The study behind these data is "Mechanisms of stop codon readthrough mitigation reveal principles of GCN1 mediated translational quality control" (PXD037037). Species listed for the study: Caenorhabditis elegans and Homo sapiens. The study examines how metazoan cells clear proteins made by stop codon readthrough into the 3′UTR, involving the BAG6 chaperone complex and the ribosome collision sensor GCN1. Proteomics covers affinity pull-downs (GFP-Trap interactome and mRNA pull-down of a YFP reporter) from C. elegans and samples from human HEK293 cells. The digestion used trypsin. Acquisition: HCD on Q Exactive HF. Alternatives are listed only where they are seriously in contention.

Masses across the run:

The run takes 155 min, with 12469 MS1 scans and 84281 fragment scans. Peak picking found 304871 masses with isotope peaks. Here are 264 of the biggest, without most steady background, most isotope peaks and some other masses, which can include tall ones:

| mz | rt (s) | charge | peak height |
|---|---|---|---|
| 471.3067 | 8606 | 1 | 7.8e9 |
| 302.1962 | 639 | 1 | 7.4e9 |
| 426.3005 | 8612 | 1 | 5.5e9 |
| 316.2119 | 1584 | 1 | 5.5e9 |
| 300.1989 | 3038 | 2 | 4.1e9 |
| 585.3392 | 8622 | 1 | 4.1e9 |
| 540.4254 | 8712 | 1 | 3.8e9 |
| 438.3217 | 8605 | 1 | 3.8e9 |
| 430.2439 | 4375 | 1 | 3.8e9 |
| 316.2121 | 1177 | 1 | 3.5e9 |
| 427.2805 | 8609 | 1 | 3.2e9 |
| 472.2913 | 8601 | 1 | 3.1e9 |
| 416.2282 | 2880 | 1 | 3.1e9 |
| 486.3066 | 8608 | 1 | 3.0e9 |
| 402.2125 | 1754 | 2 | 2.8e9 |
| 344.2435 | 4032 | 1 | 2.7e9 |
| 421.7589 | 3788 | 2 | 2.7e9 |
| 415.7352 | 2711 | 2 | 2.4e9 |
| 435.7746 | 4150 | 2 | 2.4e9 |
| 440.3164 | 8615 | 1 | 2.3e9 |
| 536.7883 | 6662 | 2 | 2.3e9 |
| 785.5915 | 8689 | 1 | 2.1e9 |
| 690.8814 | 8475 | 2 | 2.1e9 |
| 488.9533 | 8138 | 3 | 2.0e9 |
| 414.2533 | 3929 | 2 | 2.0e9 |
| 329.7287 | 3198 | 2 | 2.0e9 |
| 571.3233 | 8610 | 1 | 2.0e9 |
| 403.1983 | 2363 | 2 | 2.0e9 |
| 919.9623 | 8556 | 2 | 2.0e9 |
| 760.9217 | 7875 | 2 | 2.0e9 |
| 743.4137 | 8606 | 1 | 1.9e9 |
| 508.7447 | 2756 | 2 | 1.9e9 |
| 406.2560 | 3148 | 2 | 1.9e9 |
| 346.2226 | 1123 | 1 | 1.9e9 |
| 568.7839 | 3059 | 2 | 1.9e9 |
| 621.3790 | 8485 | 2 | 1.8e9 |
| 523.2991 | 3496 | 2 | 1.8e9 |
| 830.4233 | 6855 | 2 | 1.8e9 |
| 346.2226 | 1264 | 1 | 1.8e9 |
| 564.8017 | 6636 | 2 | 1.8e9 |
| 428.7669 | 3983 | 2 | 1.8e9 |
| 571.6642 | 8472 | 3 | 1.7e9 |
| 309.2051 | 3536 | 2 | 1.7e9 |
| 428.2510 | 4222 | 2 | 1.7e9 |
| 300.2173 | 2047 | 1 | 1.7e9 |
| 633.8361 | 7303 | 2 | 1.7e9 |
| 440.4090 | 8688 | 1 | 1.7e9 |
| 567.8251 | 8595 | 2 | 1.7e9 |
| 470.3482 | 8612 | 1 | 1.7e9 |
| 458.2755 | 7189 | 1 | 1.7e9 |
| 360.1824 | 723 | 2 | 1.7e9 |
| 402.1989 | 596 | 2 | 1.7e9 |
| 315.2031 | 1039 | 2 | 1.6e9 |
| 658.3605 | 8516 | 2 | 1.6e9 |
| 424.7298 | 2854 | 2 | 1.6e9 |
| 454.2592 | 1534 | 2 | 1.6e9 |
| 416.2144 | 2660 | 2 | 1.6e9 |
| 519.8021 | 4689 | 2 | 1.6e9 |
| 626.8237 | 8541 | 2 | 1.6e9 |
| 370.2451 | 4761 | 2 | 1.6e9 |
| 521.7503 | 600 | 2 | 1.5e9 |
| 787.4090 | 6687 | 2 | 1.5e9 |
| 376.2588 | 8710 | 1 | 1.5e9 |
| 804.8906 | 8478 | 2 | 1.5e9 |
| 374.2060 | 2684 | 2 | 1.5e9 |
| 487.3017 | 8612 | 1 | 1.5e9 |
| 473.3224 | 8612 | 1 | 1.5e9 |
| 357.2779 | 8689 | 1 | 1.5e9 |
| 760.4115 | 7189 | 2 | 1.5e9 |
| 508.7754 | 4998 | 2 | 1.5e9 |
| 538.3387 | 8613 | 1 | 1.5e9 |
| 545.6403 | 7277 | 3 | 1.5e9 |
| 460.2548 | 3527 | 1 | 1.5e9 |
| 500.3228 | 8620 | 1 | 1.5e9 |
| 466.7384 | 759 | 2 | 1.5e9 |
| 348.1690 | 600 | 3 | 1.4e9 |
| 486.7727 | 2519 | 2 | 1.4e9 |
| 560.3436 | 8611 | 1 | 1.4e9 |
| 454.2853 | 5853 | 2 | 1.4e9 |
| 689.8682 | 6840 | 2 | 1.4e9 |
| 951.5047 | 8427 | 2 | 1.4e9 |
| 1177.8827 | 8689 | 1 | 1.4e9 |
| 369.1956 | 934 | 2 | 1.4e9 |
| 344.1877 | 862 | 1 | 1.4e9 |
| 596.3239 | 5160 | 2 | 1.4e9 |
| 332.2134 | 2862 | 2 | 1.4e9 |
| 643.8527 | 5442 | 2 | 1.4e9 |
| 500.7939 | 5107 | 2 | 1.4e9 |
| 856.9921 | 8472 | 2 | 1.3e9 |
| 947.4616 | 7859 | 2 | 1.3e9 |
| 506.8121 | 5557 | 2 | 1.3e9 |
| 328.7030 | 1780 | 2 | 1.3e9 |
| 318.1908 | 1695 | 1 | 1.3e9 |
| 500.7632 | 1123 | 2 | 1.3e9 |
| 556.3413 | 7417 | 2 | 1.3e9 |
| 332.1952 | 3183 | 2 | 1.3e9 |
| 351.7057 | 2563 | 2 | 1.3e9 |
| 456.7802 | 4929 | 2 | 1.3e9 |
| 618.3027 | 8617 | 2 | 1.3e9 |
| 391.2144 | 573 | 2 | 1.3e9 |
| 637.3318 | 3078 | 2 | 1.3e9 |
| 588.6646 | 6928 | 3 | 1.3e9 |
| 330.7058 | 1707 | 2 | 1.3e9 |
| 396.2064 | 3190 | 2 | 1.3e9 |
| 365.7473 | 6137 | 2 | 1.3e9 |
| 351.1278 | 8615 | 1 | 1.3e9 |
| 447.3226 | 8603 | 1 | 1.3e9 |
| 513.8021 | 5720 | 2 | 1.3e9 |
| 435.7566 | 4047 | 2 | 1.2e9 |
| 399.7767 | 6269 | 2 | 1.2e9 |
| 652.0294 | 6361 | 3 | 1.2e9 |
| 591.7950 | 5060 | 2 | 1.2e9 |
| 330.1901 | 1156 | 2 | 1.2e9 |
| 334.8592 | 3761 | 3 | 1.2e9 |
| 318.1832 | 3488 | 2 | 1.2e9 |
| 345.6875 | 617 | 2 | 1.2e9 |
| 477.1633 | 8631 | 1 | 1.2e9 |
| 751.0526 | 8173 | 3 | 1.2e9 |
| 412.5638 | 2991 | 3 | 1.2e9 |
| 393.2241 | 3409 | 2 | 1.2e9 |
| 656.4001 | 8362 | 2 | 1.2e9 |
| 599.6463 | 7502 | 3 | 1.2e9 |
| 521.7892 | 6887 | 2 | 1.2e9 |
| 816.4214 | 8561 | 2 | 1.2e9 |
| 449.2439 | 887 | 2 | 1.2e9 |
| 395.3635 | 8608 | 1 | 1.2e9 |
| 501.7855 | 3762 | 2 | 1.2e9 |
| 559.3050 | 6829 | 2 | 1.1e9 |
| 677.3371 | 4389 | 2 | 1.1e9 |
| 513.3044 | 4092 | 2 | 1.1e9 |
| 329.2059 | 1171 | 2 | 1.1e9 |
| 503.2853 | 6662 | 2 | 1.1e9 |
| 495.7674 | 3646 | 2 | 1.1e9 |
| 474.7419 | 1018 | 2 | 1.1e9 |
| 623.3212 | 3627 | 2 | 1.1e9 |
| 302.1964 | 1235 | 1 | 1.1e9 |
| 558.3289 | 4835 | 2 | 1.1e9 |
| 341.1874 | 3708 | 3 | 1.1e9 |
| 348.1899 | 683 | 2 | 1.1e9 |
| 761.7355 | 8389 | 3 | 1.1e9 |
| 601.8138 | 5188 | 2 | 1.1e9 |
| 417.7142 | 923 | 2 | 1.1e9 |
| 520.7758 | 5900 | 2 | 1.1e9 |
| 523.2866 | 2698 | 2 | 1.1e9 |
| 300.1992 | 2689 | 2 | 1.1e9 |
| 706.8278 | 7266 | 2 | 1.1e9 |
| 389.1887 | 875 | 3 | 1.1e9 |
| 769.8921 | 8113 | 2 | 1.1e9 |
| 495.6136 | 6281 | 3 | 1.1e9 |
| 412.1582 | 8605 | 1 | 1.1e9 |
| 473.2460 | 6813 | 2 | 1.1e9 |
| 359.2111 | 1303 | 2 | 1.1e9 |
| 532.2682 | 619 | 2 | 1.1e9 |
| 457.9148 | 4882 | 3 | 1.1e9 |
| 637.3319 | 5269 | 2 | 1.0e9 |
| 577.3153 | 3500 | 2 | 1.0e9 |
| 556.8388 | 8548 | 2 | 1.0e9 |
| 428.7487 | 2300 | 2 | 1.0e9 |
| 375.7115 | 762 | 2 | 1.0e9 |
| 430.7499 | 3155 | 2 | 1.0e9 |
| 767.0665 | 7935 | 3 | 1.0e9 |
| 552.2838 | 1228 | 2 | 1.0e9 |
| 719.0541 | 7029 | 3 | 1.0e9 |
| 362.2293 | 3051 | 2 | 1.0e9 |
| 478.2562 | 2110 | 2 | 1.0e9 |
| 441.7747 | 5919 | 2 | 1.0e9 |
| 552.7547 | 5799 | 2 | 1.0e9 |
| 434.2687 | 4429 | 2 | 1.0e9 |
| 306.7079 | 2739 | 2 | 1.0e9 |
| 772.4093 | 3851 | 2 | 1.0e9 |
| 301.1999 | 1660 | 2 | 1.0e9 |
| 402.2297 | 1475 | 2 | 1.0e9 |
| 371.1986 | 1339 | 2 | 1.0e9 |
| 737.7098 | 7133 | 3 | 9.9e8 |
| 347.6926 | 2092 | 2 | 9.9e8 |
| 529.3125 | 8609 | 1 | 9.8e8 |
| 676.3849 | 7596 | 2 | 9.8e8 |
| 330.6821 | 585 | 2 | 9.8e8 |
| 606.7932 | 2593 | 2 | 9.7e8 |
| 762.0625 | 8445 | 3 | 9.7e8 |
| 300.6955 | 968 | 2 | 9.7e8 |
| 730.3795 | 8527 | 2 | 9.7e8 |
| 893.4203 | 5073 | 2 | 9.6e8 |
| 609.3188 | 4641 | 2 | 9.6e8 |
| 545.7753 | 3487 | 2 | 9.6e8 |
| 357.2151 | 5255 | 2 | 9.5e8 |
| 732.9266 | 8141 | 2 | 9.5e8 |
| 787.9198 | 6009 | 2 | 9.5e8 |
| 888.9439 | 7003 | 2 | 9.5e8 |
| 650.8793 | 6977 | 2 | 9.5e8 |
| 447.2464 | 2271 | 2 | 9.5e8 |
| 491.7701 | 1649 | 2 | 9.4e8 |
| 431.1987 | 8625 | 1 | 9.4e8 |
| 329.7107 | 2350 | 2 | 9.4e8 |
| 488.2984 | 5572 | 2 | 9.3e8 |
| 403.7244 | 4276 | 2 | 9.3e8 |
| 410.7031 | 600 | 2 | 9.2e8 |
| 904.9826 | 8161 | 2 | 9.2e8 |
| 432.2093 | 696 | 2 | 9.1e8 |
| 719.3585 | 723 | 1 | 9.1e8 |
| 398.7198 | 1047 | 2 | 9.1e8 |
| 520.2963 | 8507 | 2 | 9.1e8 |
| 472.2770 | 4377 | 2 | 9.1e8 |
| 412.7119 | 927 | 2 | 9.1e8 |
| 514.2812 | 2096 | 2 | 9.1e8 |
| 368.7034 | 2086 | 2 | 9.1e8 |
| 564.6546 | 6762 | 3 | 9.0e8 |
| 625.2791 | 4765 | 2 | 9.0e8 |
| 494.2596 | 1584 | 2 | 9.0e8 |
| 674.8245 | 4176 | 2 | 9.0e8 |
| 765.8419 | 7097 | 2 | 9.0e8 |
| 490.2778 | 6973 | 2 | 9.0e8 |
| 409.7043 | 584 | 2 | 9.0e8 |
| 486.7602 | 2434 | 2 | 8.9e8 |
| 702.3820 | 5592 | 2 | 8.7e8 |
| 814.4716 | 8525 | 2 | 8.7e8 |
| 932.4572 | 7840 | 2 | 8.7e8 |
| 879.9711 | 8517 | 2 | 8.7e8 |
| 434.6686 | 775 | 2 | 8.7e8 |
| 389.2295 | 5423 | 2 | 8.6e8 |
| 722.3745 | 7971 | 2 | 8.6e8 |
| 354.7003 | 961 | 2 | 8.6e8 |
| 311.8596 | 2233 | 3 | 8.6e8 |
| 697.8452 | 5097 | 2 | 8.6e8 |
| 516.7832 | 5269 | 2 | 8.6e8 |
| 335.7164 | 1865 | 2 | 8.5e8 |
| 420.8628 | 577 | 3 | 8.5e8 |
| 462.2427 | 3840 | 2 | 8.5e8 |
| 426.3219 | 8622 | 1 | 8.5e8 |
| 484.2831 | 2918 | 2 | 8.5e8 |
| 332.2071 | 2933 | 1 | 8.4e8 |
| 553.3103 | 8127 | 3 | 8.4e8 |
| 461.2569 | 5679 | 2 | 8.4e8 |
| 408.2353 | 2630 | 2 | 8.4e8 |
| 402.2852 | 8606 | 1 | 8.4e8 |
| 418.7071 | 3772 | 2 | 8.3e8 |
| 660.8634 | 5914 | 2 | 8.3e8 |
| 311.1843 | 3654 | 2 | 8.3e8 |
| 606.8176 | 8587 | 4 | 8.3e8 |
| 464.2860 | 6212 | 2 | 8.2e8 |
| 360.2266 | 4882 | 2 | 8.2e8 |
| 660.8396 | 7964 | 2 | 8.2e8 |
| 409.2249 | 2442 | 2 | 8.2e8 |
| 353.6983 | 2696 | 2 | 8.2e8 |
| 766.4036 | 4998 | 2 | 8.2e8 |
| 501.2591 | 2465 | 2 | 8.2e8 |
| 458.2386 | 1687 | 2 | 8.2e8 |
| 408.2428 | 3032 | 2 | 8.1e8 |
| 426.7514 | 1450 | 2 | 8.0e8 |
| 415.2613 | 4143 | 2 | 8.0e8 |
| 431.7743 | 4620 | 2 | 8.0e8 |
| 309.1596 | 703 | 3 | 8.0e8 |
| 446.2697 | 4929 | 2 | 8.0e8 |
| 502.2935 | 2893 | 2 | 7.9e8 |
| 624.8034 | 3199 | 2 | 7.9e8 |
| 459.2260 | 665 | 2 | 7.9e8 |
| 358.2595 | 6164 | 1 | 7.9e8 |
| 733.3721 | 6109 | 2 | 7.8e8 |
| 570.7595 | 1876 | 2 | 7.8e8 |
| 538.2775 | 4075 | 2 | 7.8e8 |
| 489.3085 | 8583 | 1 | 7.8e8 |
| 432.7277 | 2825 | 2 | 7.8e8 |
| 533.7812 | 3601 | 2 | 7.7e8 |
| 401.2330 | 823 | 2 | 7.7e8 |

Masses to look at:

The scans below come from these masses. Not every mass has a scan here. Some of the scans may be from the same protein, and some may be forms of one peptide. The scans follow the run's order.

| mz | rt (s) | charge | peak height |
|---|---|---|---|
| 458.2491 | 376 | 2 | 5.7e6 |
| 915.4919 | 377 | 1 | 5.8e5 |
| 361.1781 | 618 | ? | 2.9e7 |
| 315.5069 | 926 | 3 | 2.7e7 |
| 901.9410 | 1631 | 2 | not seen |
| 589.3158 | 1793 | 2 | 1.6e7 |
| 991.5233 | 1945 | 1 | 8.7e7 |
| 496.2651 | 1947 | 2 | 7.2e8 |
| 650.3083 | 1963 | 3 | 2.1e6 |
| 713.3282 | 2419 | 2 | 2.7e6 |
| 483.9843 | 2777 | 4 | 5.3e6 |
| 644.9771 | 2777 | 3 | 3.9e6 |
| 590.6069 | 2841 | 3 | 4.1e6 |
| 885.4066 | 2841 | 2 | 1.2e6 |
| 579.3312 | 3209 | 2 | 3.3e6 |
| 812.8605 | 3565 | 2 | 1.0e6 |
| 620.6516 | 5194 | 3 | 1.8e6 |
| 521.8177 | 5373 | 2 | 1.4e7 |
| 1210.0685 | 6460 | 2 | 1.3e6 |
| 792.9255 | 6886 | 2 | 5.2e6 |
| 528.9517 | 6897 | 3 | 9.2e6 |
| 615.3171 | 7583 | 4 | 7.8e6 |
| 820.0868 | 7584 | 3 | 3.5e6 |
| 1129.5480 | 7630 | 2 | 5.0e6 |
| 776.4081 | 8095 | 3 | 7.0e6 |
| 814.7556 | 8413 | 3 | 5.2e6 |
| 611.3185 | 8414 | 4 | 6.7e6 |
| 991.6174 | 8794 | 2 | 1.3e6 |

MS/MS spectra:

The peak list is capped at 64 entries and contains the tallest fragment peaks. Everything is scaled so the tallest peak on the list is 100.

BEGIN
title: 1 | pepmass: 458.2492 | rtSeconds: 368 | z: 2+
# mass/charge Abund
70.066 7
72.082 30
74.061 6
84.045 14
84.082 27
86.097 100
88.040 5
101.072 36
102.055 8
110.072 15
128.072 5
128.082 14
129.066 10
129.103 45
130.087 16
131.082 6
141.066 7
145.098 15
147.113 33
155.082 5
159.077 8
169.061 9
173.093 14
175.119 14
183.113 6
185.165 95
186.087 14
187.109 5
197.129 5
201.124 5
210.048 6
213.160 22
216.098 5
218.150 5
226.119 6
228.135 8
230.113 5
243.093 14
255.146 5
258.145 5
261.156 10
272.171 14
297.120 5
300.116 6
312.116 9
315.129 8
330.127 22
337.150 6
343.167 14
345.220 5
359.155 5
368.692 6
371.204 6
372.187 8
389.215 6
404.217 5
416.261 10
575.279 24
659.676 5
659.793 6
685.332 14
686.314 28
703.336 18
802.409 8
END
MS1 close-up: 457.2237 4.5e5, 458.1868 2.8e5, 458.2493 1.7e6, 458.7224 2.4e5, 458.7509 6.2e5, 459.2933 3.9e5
Fragment ions: Imm-L/I at 86.097 | a2 at 185.165 | y1-18 at 129.103 | Imm-Q at 101.072 | y1 at 147.113 | Imm-V at 72.082 | y6-17 at 686.314 | Imm-K-17 at 84.082 | y5 at 575.279 | b2 at 213.160 | y6 at 703.336 | y1-17 at 130.087 | y6-18 at 685.332 | internal QG at 186.087 | Imm-E-18 at 84.045 | y6-18^2+ at 343.167 | y2 at 261.156 | y3-17 at 372.187 | y7 at 802.409 | Imm-E at 102.055 | internal QGE at 315.129 | internal VQ at 228.135 | y3 at 389.215 | y3-18 at 371.204 | internal QGE-18 at 297.120
Interpretation: IVQGEQNK (very high)
From: Probable prefoldin subunit 1 (pfd-1, Q17827)

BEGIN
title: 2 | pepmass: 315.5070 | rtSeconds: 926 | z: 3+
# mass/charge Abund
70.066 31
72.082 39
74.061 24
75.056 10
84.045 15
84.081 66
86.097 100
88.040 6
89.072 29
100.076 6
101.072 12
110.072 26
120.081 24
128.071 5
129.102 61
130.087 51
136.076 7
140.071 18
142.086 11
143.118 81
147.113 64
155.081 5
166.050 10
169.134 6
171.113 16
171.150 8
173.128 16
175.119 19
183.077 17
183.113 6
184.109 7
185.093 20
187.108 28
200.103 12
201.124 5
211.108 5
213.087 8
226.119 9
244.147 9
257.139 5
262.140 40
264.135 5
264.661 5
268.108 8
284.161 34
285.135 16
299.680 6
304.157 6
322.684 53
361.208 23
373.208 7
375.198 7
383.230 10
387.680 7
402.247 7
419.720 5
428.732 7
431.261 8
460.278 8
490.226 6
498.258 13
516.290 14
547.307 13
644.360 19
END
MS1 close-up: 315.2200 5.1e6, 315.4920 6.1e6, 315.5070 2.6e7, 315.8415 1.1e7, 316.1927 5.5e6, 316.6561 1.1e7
Fragment ions: Imm-K-17 at 84.081 | y1 at 147.113 | y1-18 at 129.102 | y5^2+ at 322.684 | y1-17 at 130.087 | y2 at 262.140 | Imm-V at 72.082 | Imm-P at 70.066 | y1^2+ at 74.061 | y3 at 361.208 | y5 at 644.360 | b2-17 at 183.077 | Imm-Q-17 at 84.045 | y4 at 547.307 | internal PK[+58.0055]VD at 498.258 | Imm-Q at 101.072 | b2 at 200.103 | internal PK[+58.0055]V at 383.230 | y6^2+ at 373.208 | Imm-D at 88.040
Interpretation: AQTPK[+58.0055]VDK (moderate)
From: Ubiquitin-like domain-containing protein (fau-1, Q18231), if the peptide is right

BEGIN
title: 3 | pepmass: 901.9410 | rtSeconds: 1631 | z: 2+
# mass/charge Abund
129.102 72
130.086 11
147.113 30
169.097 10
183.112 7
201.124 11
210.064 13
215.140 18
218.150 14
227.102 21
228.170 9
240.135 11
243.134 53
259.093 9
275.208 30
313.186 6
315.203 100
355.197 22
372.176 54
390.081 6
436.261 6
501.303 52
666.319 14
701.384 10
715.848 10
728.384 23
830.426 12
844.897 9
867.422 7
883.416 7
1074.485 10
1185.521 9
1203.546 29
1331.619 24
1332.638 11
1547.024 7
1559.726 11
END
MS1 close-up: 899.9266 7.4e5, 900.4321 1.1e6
Fragment ions: y1-18 at 129.102 | b3 at 372.176 | b2 at 243.134 | y4 at 501.303 | y2 at 275.208 | y1 at 147.113 | y10 at 1203.546 | y11 at 1331.619 | b6 at 728.384 | internal PEK at 355.197 | internal EP at 227.102 | a2 at 215.140 | y11^2+ at 666.319 | y7 at 830.426 | y1-17 at 130.086 | y13 at 1559.726 | y6 at 701.384 | y9 at 1074.485 | y12^2+ at 715.848 | y10-18 at 1185.521 | y14^2+ at 844.897 | internal EE at 259.093 | internal VK at 228.170
Interpretation: IEEVKEEDEAEPEKK with an M+1 precursor (very high)
From: Nop domain-containing protein (nol-58, O45012)

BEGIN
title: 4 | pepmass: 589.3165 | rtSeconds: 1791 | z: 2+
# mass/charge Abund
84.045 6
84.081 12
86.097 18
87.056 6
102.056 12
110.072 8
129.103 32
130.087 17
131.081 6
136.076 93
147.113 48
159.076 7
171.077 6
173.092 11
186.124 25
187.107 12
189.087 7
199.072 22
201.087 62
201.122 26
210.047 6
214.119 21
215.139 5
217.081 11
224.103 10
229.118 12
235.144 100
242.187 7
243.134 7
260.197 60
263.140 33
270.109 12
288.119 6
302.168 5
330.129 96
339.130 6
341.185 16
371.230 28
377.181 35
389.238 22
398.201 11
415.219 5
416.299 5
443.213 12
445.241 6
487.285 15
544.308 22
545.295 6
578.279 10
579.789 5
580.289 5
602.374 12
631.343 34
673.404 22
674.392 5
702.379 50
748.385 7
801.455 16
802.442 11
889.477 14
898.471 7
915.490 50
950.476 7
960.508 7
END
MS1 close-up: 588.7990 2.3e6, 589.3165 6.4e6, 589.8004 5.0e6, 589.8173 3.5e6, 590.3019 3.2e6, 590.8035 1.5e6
Fragment ions: a2 at 235.144 | Imm-Y at 136.076 | y7 at 702.379 | y9 at 915.490 | y1 at 147.113 | b3 at 377.181 | y6 at 631.343 | b2 at 263.140 | y1-18 at 129.103 | internal VN-28 at 186.124 | y5 at 544.308 | internal VN at 214.119 | y1-17 at 130.087 | internal PGK[+58.0055] at 341.185 | y4 at 487.285 | Imm-K-17 at 84.081 | internal GPGK[+58.0055] at 398.201 | internal AS at 159.076 | y9-17 at 898.471 | internal AS-28 at 131.081 | Imm-N at 87.056
Interpretation: YVNVASGPGK[+58.0055]K (moderate)
From: Ubiquitin-like domain-containing protein (fau-1, Q18231), if the peptide is right

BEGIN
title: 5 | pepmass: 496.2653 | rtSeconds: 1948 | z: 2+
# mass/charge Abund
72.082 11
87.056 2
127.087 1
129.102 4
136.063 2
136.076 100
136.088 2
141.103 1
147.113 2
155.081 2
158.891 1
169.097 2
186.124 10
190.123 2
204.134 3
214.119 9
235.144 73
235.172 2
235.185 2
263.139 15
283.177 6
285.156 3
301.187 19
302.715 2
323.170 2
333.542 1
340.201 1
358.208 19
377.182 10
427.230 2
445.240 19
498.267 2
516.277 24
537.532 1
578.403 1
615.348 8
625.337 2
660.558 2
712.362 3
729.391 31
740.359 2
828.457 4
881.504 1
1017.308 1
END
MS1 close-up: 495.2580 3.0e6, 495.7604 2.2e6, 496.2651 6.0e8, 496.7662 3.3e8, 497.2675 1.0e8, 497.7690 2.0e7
Fragment ions: Imm-Y at 136.076 | a2 at 235.144 | y8 at 729.391 | y6 at 516.277 | y4 at 358.208 | y3 at 301.187 | y5 at 445.240 | b2 at 263.139 | Imm-V at 72.082 | b3 at 377.182 | y2-18 at 186.124 | y5-18^2+ at 214.119 | y7 at 615.348 | y3-18 at 283.177 | y1-18 at 129.102 | y9 at 828.457 | y8-17 at 712.362 | y2 at 204.134 | internal NVA at 285.156 | y1 at 147.113 | internal GP at 155.081 | Imm-N at 87.056 | y5-18 at 427.230 | y6-18 at 498.267 | y4-18 at 340.201 | internal GP-28 at 127.087
Interpretation: YVNVASGPGK (very high)
From: Ubiquitin-like domain-containing protein (fau-1, Q18231)

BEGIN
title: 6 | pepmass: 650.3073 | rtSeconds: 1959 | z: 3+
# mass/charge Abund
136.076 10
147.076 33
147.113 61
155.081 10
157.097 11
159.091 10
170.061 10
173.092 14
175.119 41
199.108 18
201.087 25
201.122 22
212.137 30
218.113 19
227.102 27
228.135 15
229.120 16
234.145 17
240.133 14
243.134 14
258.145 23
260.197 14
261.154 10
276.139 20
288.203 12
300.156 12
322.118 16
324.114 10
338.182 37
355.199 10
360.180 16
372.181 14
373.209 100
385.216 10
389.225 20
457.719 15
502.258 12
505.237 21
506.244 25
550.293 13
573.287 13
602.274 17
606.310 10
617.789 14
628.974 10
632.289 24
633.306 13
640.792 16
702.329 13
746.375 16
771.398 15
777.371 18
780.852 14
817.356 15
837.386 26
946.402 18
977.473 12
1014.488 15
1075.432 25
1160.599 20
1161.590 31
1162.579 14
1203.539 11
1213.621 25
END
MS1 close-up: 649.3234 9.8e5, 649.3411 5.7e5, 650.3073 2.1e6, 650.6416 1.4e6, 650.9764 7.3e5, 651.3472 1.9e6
Fragment ions: y3 at 373.209 | y1 at 147.113 | b14^2+ at 837.386 | y9 at 1075.432 | y2-18 at 258.145 | b3 at 389.225 | b2 at 276.139 | y8 at 946.402 | y10^2+ at 602.274 | b6 at 746.375 | y7 at 817.356 | y13^2+ at 780.852 | y5 at 573.287 | y6 at 702.329 | y4 at 502.258 | y10 at 1203.539 | y3-18 at 355.199 | p-64^3+ at 628.974
Interpretation: M[+15.9949]KIEEVKEEDEAEPEK (very high)
From: Nop domain-containing protein (nol-58, O45012)

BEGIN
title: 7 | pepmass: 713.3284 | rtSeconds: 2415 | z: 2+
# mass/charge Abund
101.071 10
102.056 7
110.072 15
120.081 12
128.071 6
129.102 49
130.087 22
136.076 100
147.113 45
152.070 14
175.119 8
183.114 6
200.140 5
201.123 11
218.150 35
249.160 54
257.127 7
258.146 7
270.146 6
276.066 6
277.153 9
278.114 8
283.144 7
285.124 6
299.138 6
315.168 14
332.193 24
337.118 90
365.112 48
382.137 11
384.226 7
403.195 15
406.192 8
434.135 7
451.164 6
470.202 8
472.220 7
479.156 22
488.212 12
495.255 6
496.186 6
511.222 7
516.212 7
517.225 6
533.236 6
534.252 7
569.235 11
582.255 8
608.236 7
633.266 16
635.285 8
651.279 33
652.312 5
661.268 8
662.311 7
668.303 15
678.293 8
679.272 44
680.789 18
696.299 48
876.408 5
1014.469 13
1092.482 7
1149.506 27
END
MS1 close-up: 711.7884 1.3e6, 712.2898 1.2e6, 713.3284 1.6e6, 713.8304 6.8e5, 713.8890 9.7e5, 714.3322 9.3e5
Fragment ions: Imm-Y at 136.076 | a2 at 249.160 | y1-18 at 129.102 | y1 at 147.113 | y11 at 1149.506 | y1-17 at 130.087 | b4-18 at 403.195 | Imm-Q at 101.071 | b2 at 277.153 | y4 at 406.192 | y5 at 534.252 | internal LGS at 258.146 | Imm-E at 102.056 | y6 at 662.311 | y10 at 1092.482 | y5-17 at 517.225 | y8 at 876.408
Interpretation: YLGSEDVQQSGDK (very high)
From: leucine--tRNA ligase (lars-2, Q23511)

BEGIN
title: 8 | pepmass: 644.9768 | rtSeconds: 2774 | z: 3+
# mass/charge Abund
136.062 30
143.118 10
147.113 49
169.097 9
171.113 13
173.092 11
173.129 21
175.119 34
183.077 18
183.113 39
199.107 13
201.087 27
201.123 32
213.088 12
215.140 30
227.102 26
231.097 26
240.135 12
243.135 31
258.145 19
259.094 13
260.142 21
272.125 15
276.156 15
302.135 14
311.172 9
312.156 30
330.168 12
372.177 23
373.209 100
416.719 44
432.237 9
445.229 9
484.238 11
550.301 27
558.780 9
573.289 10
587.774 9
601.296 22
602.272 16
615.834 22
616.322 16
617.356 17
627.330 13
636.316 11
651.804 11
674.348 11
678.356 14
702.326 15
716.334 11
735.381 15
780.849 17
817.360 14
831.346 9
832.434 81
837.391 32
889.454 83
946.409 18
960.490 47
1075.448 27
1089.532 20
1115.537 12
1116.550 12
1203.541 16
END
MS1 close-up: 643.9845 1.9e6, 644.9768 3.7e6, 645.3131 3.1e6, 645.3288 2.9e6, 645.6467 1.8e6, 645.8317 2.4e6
Relative to scan 6, the neutral mass is about 15.99 Da lighter. Shared peaks include scan 6's y3, y5, y6, y7, y8, y9, y10 and y10^2+. Moved by the same mass: that scan's b2 to 260.142.
Fragment ions: y3 at 373.209 | y1 at 147.113 | y14^2+ at 837.391 | y9 at 1075.448 | internal IEE at 372.177 | y15^3+ at 601.296 | b2 at 260.142 | y2-18 at 258.145 | y8 at 946.409 | b13^2+ at 780.849 | y10^2+ at 602.272 | y10 at 1203.541 | y6 at 702.326 | y2 at 276.156 | y7 at 817.360 | b9 at 1116.550 | y11^2+ at 651.804 | y4-18 at 484.238 | b12^2+ at 716.334 | y5 at 573.289 | b9^2+ at 558.780
Interpretation: MKIEEVKEEDEAEPEK (very high)
From: Nop domain-containing protein (nol-58, O45012)

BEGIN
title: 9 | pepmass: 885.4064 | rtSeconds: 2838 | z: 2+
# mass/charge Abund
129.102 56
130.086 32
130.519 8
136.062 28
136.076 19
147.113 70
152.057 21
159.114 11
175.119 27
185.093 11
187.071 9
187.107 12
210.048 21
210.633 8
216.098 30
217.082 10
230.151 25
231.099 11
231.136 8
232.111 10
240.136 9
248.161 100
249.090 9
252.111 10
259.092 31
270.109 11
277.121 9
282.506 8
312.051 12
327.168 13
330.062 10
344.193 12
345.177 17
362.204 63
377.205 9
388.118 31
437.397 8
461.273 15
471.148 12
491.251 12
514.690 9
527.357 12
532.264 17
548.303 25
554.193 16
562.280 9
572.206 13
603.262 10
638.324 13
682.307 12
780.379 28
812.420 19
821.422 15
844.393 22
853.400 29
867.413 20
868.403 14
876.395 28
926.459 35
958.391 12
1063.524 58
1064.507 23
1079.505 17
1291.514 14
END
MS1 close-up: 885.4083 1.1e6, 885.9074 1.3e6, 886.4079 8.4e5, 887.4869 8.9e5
Fragment ions: y2 at 248.161 | y1 at 147.113 | y3 at 362.204 | y9 at 1063.524 | y1-18 at 129.102 | y8 at 926.459 | y1-17 at 130.086 | b3-18 at 388.118 | b2 at 259.092 | internal NT at 216.098 | p-18^2+ at 876.395 | y5 at 548.303 | y2-18 at 230.151 | Imm-Y at 136.076 | y7 at 812.420 | y9^2+ at 532.264 | y3-17 at 345.177 | y4 at 461.273 | b11-18 at 1291.514 | b8 at 958.391 | internal SV at 187.107 | y3-18 at 344.193 | internal SV-28 at 159.114 | a2 at 231.099 | internal HN at 252.111 | internal M[+15.9949]T at 249.090 | y2-17 at 231.136
Interpretation: EEM[+15.9949]TTVHNTYSVNTK (very high)
From: Guanyl-specific ribonuclease pgl-1 (pgl-1, Q9TZQ3)

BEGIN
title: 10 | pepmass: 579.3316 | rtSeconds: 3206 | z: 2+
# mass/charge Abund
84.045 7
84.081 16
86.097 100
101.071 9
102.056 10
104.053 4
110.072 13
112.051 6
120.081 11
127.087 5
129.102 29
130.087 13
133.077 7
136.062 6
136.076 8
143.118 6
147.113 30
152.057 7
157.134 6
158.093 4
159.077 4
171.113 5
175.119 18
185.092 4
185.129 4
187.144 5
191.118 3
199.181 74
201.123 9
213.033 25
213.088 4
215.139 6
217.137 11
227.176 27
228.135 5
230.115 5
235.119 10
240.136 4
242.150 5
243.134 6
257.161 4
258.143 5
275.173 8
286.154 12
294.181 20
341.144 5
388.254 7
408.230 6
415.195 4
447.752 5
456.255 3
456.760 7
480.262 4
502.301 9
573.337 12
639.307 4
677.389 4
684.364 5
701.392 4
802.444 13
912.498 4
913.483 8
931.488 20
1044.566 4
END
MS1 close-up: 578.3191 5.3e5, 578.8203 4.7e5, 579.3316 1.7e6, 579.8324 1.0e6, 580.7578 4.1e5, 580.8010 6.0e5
Fragment ions: Imm-L/I at 86.097 | a2 at 199.181 | y1 at 147.113 | y1-18 at 129.102 | b2 at 227.176 | y8 at 931.488 | Imm-K-17 at 84.081 | y7 at 802.444 | y1-17 at 130.087 | y5 at 573.337 | Imm-E at 102.056 | Imm-Q at 101.071 | y4 at 502.301 | y2 at 275.173 | y8-18 at 913.483 | Imm-E-18 at 84.045 | y3 at 388.254 | internal LE-28 at 215.139 | internal LE at 243.134 | y2-17 at 258.143 | y6-17 at 684.364 | internal LQ at 242.150 | internal TQ at 230.115 | internal NL at 228.135 | y2-18 at 257.161 | y6 at 701.392 | y9 at 1044.566 | internal TQAN at 415.195
Interpretation: LLETQANLQK (very high)
From: ShKT domain-containing protein (CELE_Y54G2A.13, Q9N3C0)

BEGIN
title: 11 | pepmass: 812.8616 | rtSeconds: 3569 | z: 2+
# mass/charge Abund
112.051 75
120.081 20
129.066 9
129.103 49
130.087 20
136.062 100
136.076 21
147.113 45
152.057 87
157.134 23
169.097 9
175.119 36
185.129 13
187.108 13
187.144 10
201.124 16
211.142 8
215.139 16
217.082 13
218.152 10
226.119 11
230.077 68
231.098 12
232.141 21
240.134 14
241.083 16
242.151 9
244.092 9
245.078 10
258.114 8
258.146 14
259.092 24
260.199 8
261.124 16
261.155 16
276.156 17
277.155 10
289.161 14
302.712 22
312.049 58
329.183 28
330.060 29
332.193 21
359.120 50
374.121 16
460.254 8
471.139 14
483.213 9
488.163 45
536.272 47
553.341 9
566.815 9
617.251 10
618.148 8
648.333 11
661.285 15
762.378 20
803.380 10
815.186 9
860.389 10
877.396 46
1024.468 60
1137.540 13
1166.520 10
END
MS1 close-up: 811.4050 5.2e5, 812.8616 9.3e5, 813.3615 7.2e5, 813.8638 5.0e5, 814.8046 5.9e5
Fragment ions: b2 at 230.077 | y9 at 1024.468 | b3 at 359.120 | y1-18 at 129.103 | y8 at 877.396 | y1 at 147.113 | b4 at 488.163 | y3 at 332.193 | y1-17 at 130.087 | y7 at 762.378 | Imm-F at 120.081 | internal DEE at 374.121 | y2 at 261.155 | b4-17 at 471.139 | y10 at 1137.540 | y6 at 648.333 | y4 at 460.254
Interpretation: NDEELFN[+0.9840]NTSQANK (high) / NDEELFNN[+0.9840]TSQANK (very low)
Localization is not certain.
From: Guanyl-specific ribonuclease pgl-1 (pgl-1, Q9TZQ3)

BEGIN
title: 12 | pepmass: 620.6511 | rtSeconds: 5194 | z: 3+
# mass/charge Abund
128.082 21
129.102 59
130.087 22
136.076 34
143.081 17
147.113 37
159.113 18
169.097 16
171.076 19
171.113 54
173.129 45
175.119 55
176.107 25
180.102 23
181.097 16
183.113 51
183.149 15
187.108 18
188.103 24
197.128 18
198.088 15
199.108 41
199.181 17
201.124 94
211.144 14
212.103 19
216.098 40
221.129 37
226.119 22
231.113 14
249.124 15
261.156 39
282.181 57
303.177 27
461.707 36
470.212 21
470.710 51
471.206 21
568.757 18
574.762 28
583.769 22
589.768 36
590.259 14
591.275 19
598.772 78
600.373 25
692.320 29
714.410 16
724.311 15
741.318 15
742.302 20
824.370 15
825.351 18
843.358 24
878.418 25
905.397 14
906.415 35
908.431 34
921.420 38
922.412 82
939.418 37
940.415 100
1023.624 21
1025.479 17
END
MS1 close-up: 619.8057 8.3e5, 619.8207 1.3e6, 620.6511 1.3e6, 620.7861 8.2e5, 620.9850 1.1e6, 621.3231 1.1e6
Fragment ions: y1-18 at 129.102 | y1 at 147.113 | a2 at 221.129 | y5 at 600.373 | y1-17 at 130.087 | y9 at 1023.624 | y3-17^2+ at 187.108 | y6 at 714.410 | b2 at 249.124 | b2-18 at 231.113
Interpretation: FTESQEDPLVNPIDKK (high)
From: G protein gamma domain-containing protein (gpc-2, G5ECT6)

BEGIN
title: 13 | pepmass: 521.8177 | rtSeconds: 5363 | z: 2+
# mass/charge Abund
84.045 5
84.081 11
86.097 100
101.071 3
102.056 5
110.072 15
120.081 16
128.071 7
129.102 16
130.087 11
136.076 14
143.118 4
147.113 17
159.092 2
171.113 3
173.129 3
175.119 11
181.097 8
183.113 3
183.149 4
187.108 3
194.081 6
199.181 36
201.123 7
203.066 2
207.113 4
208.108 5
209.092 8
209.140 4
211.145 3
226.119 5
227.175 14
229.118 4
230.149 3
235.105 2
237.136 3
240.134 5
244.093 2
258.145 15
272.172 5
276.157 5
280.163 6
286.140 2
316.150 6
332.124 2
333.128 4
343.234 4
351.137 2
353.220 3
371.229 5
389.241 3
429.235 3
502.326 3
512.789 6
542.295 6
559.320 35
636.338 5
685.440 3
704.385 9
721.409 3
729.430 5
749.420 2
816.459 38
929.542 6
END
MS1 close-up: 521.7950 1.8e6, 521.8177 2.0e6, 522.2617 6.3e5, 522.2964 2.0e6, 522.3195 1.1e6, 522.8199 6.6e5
Fragment ions: Imm-L/I at 86.097 | y8 at 816.459 | a2 at 199.181 | y5 at 559.320 | internal LSG at 258.145 | b2 at 227.175 | y1 at 175.119 | internal LS at 201.123 | y5-17 at 542.295 | y5^2+ at 280.163 | y9 at 929.542 | internal LSG-18 at 240.134 | y7 at 729.430 | b4 at 371.229 | a4 at 343.234 | internal IP-28 at 183.149 | internal GI-28 at 143.118 | b4-18 at 353.220 | internal LS-28 at 173.129 | internal GI at 171.113 | internal SV at 187.108 | internal LS-18 at 183.113 | internal IP at 211.145 | internal PTS at 286.140
Interpretation: ILSGIPTSVR (very high)
From: Guanyl-specific ribonuclease pgl-1 (pgl-1, Q9TZQ3)

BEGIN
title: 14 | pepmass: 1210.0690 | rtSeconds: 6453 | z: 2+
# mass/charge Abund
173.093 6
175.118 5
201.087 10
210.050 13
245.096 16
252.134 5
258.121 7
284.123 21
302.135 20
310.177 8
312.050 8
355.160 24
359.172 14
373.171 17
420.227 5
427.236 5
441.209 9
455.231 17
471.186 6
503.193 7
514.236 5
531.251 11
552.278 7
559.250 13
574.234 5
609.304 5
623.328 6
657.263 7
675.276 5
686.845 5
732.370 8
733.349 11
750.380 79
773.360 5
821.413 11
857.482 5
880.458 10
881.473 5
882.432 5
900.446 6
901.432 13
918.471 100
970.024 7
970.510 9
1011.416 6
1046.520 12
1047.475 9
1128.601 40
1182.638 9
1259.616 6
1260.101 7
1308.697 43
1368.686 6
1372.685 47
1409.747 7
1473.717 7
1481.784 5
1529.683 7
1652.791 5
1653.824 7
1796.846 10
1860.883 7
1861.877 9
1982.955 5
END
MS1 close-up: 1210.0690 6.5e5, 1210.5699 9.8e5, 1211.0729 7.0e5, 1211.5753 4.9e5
Fragment ions: y8 at 918.471 | y6 at 750.380 | y12 at 1372.685 | y12-64 at 1308.697 | y10 at 1128.601 | b4-18 at 355.160 | b3-18 at 284.123 | b3 at 302.135 | b4 at 373.171 | internal PM[+15.9949]PL at 455.231 | internal PM[+15.9949] at 245.096 | internal TAW at 359.172 | b5 at 559.250 | y8-17 at 901.432 | y7 at 821.413 | a5 at 531.251 | y6-17 at 733.349 | b2 at 201.087 | internal PTNQ at 441.209 | y18 isotope at 1861.877 | y2 at 310.177 | y6-18 at 732.370 | y13-64 at 1409.747 | y18 at 1860.883 | internal AW at 258.121 | y13 at 1473.717 | y4 at 552.278 | y8-18 at 900.446 | a2 at 173.093 | y12^2+ at 686.845 | y3-18 at 420.227 | y19-64 at 1982.955
Interpretation: AETAWGSGDATPM[+15.9949]PLPAPTNQYK (very high)
From: Guanyl-specific ribonuclease pgl-1 (pgl-1, Q9TZQ3)

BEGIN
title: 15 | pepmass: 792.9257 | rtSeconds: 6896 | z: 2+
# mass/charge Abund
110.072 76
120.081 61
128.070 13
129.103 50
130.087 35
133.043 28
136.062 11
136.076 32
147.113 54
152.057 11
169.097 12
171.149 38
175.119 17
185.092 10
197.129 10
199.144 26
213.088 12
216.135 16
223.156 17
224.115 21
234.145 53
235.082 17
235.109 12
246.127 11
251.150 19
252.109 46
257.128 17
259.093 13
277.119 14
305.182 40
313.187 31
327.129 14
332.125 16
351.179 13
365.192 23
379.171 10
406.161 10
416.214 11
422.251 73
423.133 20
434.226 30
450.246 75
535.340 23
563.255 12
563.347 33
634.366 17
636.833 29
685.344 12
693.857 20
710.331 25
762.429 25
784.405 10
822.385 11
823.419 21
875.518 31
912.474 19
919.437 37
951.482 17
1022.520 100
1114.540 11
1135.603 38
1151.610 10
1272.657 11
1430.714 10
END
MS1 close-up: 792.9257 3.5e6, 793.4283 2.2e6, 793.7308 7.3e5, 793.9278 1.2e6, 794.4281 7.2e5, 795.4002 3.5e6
Fragment ions: y9 at 1022.520 | Imm-H at 110.072 | b4 at 450.246 | a4 at 422.251 | Imm-F at 120.081 | y1 at 147.113 | y2 at 234.145 | y1-18 at 129.103 | internal NH at 252.109 | y3 at 305.182 | y10 at 1135.603 | a2 at 171.149 | y1-17 at 130.087 | b8 at 875.518 | b3 at 313.187 | y4 at 434.226 | y11^2+ at 636.833 | b2 at 199.144 | b7 at 762.429 | y6 at 710.331 | internal NHI at 365.192 | y7 at 823.419 | internal NH-28 at 224.115 | y12^2+ at 693.857 | internal HI at 251.150 | internal HI-28 at 223.156 | y8 at 951.482 | b6 at 634.366 | y2-18 at 216.135 | internal FE at 277.119 | internal EE at 259.093 | internal VNH at 351.179 | y12-17^2+ at 685.344 | y4-18 at 416.214 | y11 at 1272.657 | internal FEE at 406.161 | b10 at 1151.610 | p-17^2+ at 784.405
Interpretation: VVNHIAQLFEEASK (very high)
From: Guanyl-specific ribonuclease pgl-1 (pgl-1, Q9TZQ3)

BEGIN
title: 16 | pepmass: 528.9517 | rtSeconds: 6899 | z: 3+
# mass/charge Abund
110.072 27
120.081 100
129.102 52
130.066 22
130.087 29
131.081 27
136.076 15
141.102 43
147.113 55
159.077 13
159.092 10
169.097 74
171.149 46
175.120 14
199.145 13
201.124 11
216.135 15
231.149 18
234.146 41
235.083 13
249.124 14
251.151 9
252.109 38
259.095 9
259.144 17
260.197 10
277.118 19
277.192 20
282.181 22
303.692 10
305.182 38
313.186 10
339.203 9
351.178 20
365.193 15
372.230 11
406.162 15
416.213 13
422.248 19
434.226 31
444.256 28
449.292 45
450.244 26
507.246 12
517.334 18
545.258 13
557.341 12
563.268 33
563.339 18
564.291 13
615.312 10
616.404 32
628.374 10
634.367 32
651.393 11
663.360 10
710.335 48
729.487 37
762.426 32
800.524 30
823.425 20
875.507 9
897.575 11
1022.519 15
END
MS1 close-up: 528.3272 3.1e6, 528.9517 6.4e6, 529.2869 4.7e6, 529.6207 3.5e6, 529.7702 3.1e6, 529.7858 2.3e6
Same neutral mass as scan 15, in a different charge state and at about the same time. Shared peaks include that scan's b8, y1, y2, y3, y4, y6, y7 and y9.
Fragment ions: Imm-F at 120.081 | y1 at 147.113 | y1-18 at 129.102 | y6 at 710.335 | a2 at 171.149 | y2 at 234.146 | y3 at 305.182 | internal NH at 252.109 | y5 at 563.268 | b7 at 762.426 | b6 at 634.367 | y4 at 434.226 | y1-17 at 130.087 | Imm-H at 110.072 | internal AS-28 at 131.081 | b4 at 450.244 | y7 at 823.425 | internal VNH at 351.178 | internal FE at 277.118 | b5 at 563.339 | y2-18 at 216.135 | internal NHI at 365.193 | internal FEE at 406.162 | y9 at 1022.519 | internal FE-28 at 249.124 | y5-18 at 545.258 | b2 at 199.145 | y4-18 at 416.213 | internal AS at 159.077 | b3 at 313.186 | internal HI at 251.151 | internal EE at 259.095 | b8 at 875.507
Interpretation: VVNHIAQLFEEASK (very high)
From: Guanyl-specific ribonuclease pgl-1 (pgl-1, Q9TZQ3)

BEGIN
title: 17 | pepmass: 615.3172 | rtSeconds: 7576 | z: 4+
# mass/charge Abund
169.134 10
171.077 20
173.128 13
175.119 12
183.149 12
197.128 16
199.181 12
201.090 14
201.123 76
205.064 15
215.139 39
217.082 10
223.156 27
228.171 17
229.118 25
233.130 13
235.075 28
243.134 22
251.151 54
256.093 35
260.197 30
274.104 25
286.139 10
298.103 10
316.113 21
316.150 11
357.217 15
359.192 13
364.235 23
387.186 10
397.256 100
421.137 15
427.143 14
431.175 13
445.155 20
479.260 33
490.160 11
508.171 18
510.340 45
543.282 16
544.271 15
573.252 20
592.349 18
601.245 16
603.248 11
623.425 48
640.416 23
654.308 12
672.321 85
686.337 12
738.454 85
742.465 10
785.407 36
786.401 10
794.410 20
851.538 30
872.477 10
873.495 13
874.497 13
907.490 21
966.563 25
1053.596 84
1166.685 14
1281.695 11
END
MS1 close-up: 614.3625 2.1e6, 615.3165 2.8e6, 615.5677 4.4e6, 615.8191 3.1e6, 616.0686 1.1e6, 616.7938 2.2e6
Fragment ions: y3 at 397.256 | b6 at 672.321 | y6 at 738.454 | y9 at 1053.596 | internal IS at 201.123 | internal IH at 251.151 | y5 at 623.425 | y4 at 510.340 | internal EI-28 at 215.139 | b7 at 785.407 | internal GTD-18 at 256.093 | internal DLIH at 479.260 | y7 at 851.538 | y2 at 260.197 | internal SM[+15.9949] at 235.075 | internal IH-28 at 223.156 | internal GTD at 274.104 | internal DI at 229.118 | y8 at 966.563 | internal LIH at 364.235 | internal EI at 243.134 | internal EDA at 316.113 | internal EDAE at 445.155 | b2 at 228.171 | b5 at 543.282 | internal M[+15.9949]G at 205.064 | internal M[+15.9949]GTD at 421.137 | b3 at 357.217 | y10 at 1166.685 | internal DISD at 431.175 | internal IS-28 at 173.128 | b6-18 at 654.308 | y11 at 1281.695 | internal DIS at 316.150 | internal GTDI at 387.186 | internal TD at 217.082 | internal EDA-18 at 298.103
Interpretation: VKEDAEISM[+15.9949]GTDISDIDLIHIK (very high)
From: Nop domain-containing protein (nol-58, O45012)

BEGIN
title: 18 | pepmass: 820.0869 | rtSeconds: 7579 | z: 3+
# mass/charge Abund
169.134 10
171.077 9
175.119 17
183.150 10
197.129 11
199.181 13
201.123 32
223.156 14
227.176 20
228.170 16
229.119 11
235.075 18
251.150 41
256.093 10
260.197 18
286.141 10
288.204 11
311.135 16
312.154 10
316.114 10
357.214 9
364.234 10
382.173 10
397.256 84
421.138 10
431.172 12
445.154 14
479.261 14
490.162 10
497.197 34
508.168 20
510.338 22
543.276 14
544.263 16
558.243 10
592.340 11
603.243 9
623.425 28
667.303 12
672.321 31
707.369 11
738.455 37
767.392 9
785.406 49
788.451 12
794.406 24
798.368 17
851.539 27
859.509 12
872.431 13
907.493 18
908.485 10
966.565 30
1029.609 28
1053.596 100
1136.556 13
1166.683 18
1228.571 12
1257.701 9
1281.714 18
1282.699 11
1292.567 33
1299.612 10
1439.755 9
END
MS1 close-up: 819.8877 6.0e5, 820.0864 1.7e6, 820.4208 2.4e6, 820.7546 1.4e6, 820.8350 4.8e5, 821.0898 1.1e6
The same neutral mass as scan 17, at another charge and at about the same time. Shared peaks include scan 17's y4, y5, y6, y7, y8, y9, y10 and y11.
Fragment ions: y9 at 1053.596 | y3 at 397.256 | b7 at 785.406 | internal IH at 251.150 | y6 at 738.455 | b12 at 1292.567 | internal IS at 201.123 | b6 at 672.321 | y8 at 966.565 | y5 at 623.425 | y7 at 851.539 | y4 at 510.338 | internal LI at 227.176 | y11 at 1281.714 | internal SM[+15.9949] at 235.075 | y2 at 260.197 | y10 at 1166.683 | b2 at 228.170 | internal IH-28 at 223.156 | b5 at 543.276 | internal DLIH at 479.261 | internal LI-28 at 199.181 | b8 at 872.431 | b12-64 at 1228.571 | internal DI at 229.119 | internal EDA at 316.114 | internal M[+15.9949]GTD at 421.138 | internal LIH at 364.234 | b7-18 at 767.392 | b3 at 357.214 | y13 at 1439.755
Interpretation: VKEDAEISM[+15.9949]GTDISDIDLIHIK (very high)
From: Nop domain-containing protein (nol-58, O45012)

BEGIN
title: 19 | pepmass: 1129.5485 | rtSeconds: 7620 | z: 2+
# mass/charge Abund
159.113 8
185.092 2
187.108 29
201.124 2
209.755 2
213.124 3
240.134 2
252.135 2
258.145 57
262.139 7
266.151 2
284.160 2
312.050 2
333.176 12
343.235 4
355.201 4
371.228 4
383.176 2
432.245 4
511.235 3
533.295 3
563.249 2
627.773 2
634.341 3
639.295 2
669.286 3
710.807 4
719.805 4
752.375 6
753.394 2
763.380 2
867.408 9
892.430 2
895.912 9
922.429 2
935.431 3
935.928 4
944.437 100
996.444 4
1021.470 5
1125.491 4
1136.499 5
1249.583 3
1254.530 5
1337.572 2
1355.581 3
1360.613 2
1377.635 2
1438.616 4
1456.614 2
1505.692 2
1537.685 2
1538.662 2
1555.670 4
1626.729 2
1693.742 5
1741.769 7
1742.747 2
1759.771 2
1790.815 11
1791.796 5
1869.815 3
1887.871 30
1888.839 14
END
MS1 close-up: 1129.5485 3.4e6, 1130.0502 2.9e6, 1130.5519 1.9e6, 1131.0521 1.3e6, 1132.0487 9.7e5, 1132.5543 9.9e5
Fragment ions: y17^2+ at 944.437 | b3 at 258.145 | y17 at 1887.871 | b2 at 187.108 | y3 at 333.176 | y16 at 1790.815 | y16^2+ at 895.912 | a2 at 159.113 | y2 at 262.139 | y15 at 1693.742 | y10 at 1136.499 | y9 at 1021.470 | y4 at 432.245 | y17-17^2+ at 935.928 | a4 at 343.235 | b4 at 371.228 | y11 at 1249.583 | y6 at 634.341 | y5 at 533.295 | y17-18^2+ at 935.431 | internal PPGMQ at 511.235 | internal PPGM at 383.176 | y13 at 1505.692 | b3-18 at 240.134 | b8 at 753.394 | y12 at 1377.635 | y7 at 763.380 | y8 at 892.430 | internal PPGMQQ at 639.295 | internal PPG at 252.135 | y12-17 at 1360.613 | internal TV at 201.124
Interpretation: SVALPPGMQQIDEEETTVADK (very high)
From: Guanyl-specific ribonuclease pgl-1 (pgl-1, Q9TZQ3)

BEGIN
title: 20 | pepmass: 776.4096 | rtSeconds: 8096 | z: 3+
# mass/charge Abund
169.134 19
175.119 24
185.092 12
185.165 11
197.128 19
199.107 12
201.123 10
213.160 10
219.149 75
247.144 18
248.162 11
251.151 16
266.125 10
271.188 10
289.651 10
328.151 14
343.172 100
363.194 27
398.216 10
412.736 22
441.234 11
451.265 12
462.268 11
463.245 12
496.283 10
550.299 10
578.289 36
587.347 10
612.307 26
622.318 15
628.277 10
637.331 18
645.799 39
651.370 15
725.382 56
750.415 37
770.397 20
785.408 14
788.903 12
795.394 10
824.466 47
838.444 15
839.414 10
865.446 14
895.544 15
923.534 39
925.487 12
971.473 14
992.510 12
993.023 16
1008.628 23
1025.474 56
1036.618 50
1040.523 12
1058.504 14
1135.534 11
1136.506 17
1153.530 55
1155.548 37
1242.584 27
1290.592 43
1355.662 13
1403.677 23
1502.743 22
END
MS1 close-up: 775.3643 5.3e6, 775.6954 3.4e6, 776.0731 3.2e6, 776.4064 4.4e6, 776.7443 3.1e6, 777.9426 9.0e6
Fragment ions: b3 at 343.172 | y8 at 1025.474 | y9 at 1153.530 | b10 at 1036.618 | b8 at 824.466 | y10 at 1290.592 | y10^2+ at 645.799 | b9 at 923.534 | y6 at 750.415 | b6 at 612.307 | y1 at 175.119 | y11 at 1403.677 | a10 at 1008.628 | b8^2+ at 412.736 | y12 at 1502.743 | p-17^3+ at 770.397 | y5 at 637.331 | y9-17 at 1136.506 | internal LH at 251.151 | b12^2+ at 651.370 | y7 at 865.446 | y3 at 451.265 | y17^2+ at 992.510 | internal PT at 199.107 | b14^2+ at 788.903 | internal LV-28 at 185.165 | b9^2+ at 462.268 | y9-18 at 1135.534 | internal HQ at 266.125 | b11^2+ at 587.347 | internal LV at 213.160
Interpretation: RADPTALVVLHQC[+57.0215]DLGEYLR with an M+1 precursor (very high)
From: 60S ribosome subunit biogenesis protein NIP7 homolog (C43E11.9, P91154)

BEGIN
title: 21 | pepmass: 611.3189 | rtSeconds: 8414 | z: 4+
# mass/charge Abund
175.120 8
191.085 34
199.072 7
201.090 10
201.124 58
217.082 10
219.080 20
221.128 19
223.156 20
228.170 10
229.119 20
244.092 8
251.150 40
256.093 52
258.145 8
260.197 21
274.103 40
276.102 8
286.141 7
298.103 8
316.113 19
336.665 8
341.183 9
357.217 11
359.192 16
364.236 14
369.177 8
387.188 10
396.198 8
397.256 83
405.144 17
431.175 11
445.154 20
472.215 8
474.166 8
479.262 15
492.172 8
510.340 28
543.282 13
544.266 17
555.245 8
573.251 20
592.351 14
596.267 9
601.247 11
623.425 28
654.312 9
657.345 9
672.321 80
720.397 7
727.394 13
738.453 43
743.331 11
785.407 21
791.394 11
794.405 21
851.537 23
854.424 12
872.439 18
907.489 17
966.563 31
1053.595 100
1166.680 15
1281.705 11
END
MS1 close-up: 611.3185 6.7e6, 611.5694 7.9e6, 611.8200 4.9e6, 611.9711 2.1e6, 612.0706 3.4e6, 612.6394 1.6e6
Against scan 18, the neutral mass is about 15.99 Da lighter. The peaks in common include scan 18's y4, y5, y6, y7, y8, y9, y10 and y11.
Fragment ions: y9 at 1053.595 | y3 at 397.256 | b6 at 672.321 | internal IS at 201.124 | internal GTD-18 at 256.093 | y6 at 738.453 | internal IH at 251.150 | internal GTD at 274.103 | internal SM-28 at 191.085 | y8 at 966.563 | y4 at 510.340 | y5 at 623.425 | y7 at 851.537 | b7 at 785.407 | y2 at 260.197 | internal SM at 219.080 | internal EDAE at 445.154 | internal DI at 229.119 | internal IH-28 at 223.156 | internal EDA at 316.113 | b8 at 872.439 | internal MGTD at 405.144 | y10 at 1166.680 | internal DLIH at 479.262 | internal LIH at 364.236 | b5 at 543.282 | b8-18 at 854.424 | y11 at 1281.705 | internal DISD at 431.175 | b3 at 357.217 | b2 at 228.170 | internal TD at 217.082 | internal GTDI at 387.188 | b6-18 at 654.312 | internal EDA-18 at 298.103 | internal KE at 258.145 | b6^2+ at 336.665 | internal SMG at 276.102 | internal TD-18 at 199.072 | y13^2+ at 720.397
Interpretation: VKEDAEISMGTDISDIDLIHIK (very high)
From: Nop domain-containing protein (nol-58, O45012)

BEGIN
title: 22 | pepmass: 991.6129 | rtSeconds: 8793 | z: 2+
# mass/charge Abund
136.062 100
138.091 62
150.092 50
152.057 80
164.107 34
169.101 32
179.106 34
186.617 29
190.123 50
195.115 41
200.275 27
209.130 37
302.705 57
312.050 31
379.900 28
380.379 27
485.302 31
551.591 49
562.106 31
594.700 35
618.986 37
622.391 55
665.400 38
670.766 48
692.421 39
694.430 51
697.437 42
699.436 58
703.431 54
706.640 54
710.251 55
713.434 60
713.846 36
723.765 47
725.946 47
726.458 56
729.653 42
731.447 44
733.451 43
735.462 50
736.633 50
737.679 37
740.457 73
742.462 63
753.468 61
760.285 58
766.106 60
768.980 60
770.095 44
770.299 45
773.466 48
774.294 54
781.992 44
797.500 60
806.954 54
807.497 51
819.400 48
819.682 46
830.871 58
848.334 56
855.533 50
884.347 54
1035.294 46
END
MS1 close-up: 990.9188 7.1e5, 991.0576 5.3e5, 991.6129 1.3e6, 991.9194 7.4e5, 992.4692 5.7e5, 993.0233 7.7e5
Fragment ions: no ion series assigned
Interpretation: not identified

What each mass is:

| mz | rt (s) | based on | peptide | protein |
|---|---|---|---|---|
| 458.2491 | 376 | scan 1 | IVQGEQNK | pfd-1 |
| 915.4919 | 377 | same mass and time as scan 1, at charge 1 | IVQGEQNK | pfd-1 |
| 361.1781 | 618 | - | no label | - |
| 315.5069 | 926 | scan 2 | AQTPK[+58.0055]VDK (uncertain) | fau-1, if the peptide is right |
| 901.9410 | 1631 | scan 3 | IEEVKEEDEAEPEKK with an M+1 precursor | nol-58 |
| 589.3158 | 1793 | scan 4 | YVNVASGPGK[+58.0055]K (uncertain) | fau-1, if the peptide is right |
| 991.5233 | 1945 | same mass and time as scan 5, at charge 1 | YVNVASGPGK | fau-1 |
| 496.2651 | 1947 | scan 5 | YVNVASGPGK | fau-1 |
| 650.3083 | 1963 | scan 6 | M[+15.9949]KIEEVKEEDEAEPEK | nol-58 |
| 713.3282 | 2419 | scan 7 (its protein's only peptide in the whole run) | YLGSEDVQQSGDK | lars-2 (rests on one peptide) |
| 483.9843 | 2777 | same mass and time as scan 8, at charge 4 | MKIEEVKEEDEAEPEK | nol-58 |
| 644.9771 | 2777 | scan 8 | MKIEEVKEEDEAEPEK | nol-58 |
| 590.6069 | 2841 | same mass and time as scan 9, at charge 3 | EEM[+15.9949]TTVHNTYSVNTK | pgl-1 |
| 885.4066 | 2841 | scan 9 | EEM[+15.9949]TTVHNTYSVNTK | pgl-1 |
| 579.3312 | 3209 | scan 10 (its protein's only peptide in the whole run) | LLETQANLQK | ShKT domain-containing protein (Q9N3C0) (rests on one peptide) |
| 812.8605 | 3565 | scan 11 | NDEELFN[+0.9840]NTSQANK (site uncertain) | pgl-1 |
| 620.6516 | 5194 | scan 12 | FTESQEDPLVNPIDKK | gpc-2 |
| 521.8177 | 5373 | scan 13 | ILSGIPTSVR | pgl-1 |
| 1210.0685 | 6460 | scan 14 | AETAWGSGDATPM[+15.9949]PLPAPTNQYK | pgl-1 |
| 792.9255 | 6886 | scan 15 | VVNHIAQLFEEASK | pgl-1 |
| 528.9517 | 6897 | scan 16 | VVNHIAQLFEEASK | pgl-1 |
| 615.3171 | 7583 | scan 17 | VKEDAEISM[+15.9949]GTDISDIDLIHIK | nol-58 |
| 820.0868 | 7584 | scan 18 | VKEDAEISM[+15.9949]GTDISDIDLIHIK | nol-58 |
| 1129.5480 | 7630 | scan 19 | SVALPPGMQQIDEEETTVADK | pgl-1 |
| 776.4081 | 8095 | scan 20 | RADPTALVVLHQC[+57.0215]DLGEYLR with an M+1 precursor | C43E11.9 |
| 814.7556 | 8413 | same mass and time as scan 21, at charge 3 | VKEDAEISMGTDISDIDLIHIK | nol-58 |
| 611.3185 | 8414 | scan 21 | VKEDAEISMGTDISDIDLIHIK | nol-58 |
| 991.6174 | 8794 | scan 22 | no label | - |

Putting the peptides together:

- Scans 3, 6, 8, 17, 18 and 21: 3 peptides of Nop domain-containing protein (nol-58, O45012). These scans cover residues 232-253 and 453-469 of its 487 residues.
- Scans 9, 11, 13, 14, 15, 16 and 19: 6 peptides of Guanyl-specific ribonuclease pgl-1 (pgl-1, Q9TZQ3). These scans cover residues 29-42, 235-248, 284-293, 476-490, 596-616 and 626-648 of its 730 residues.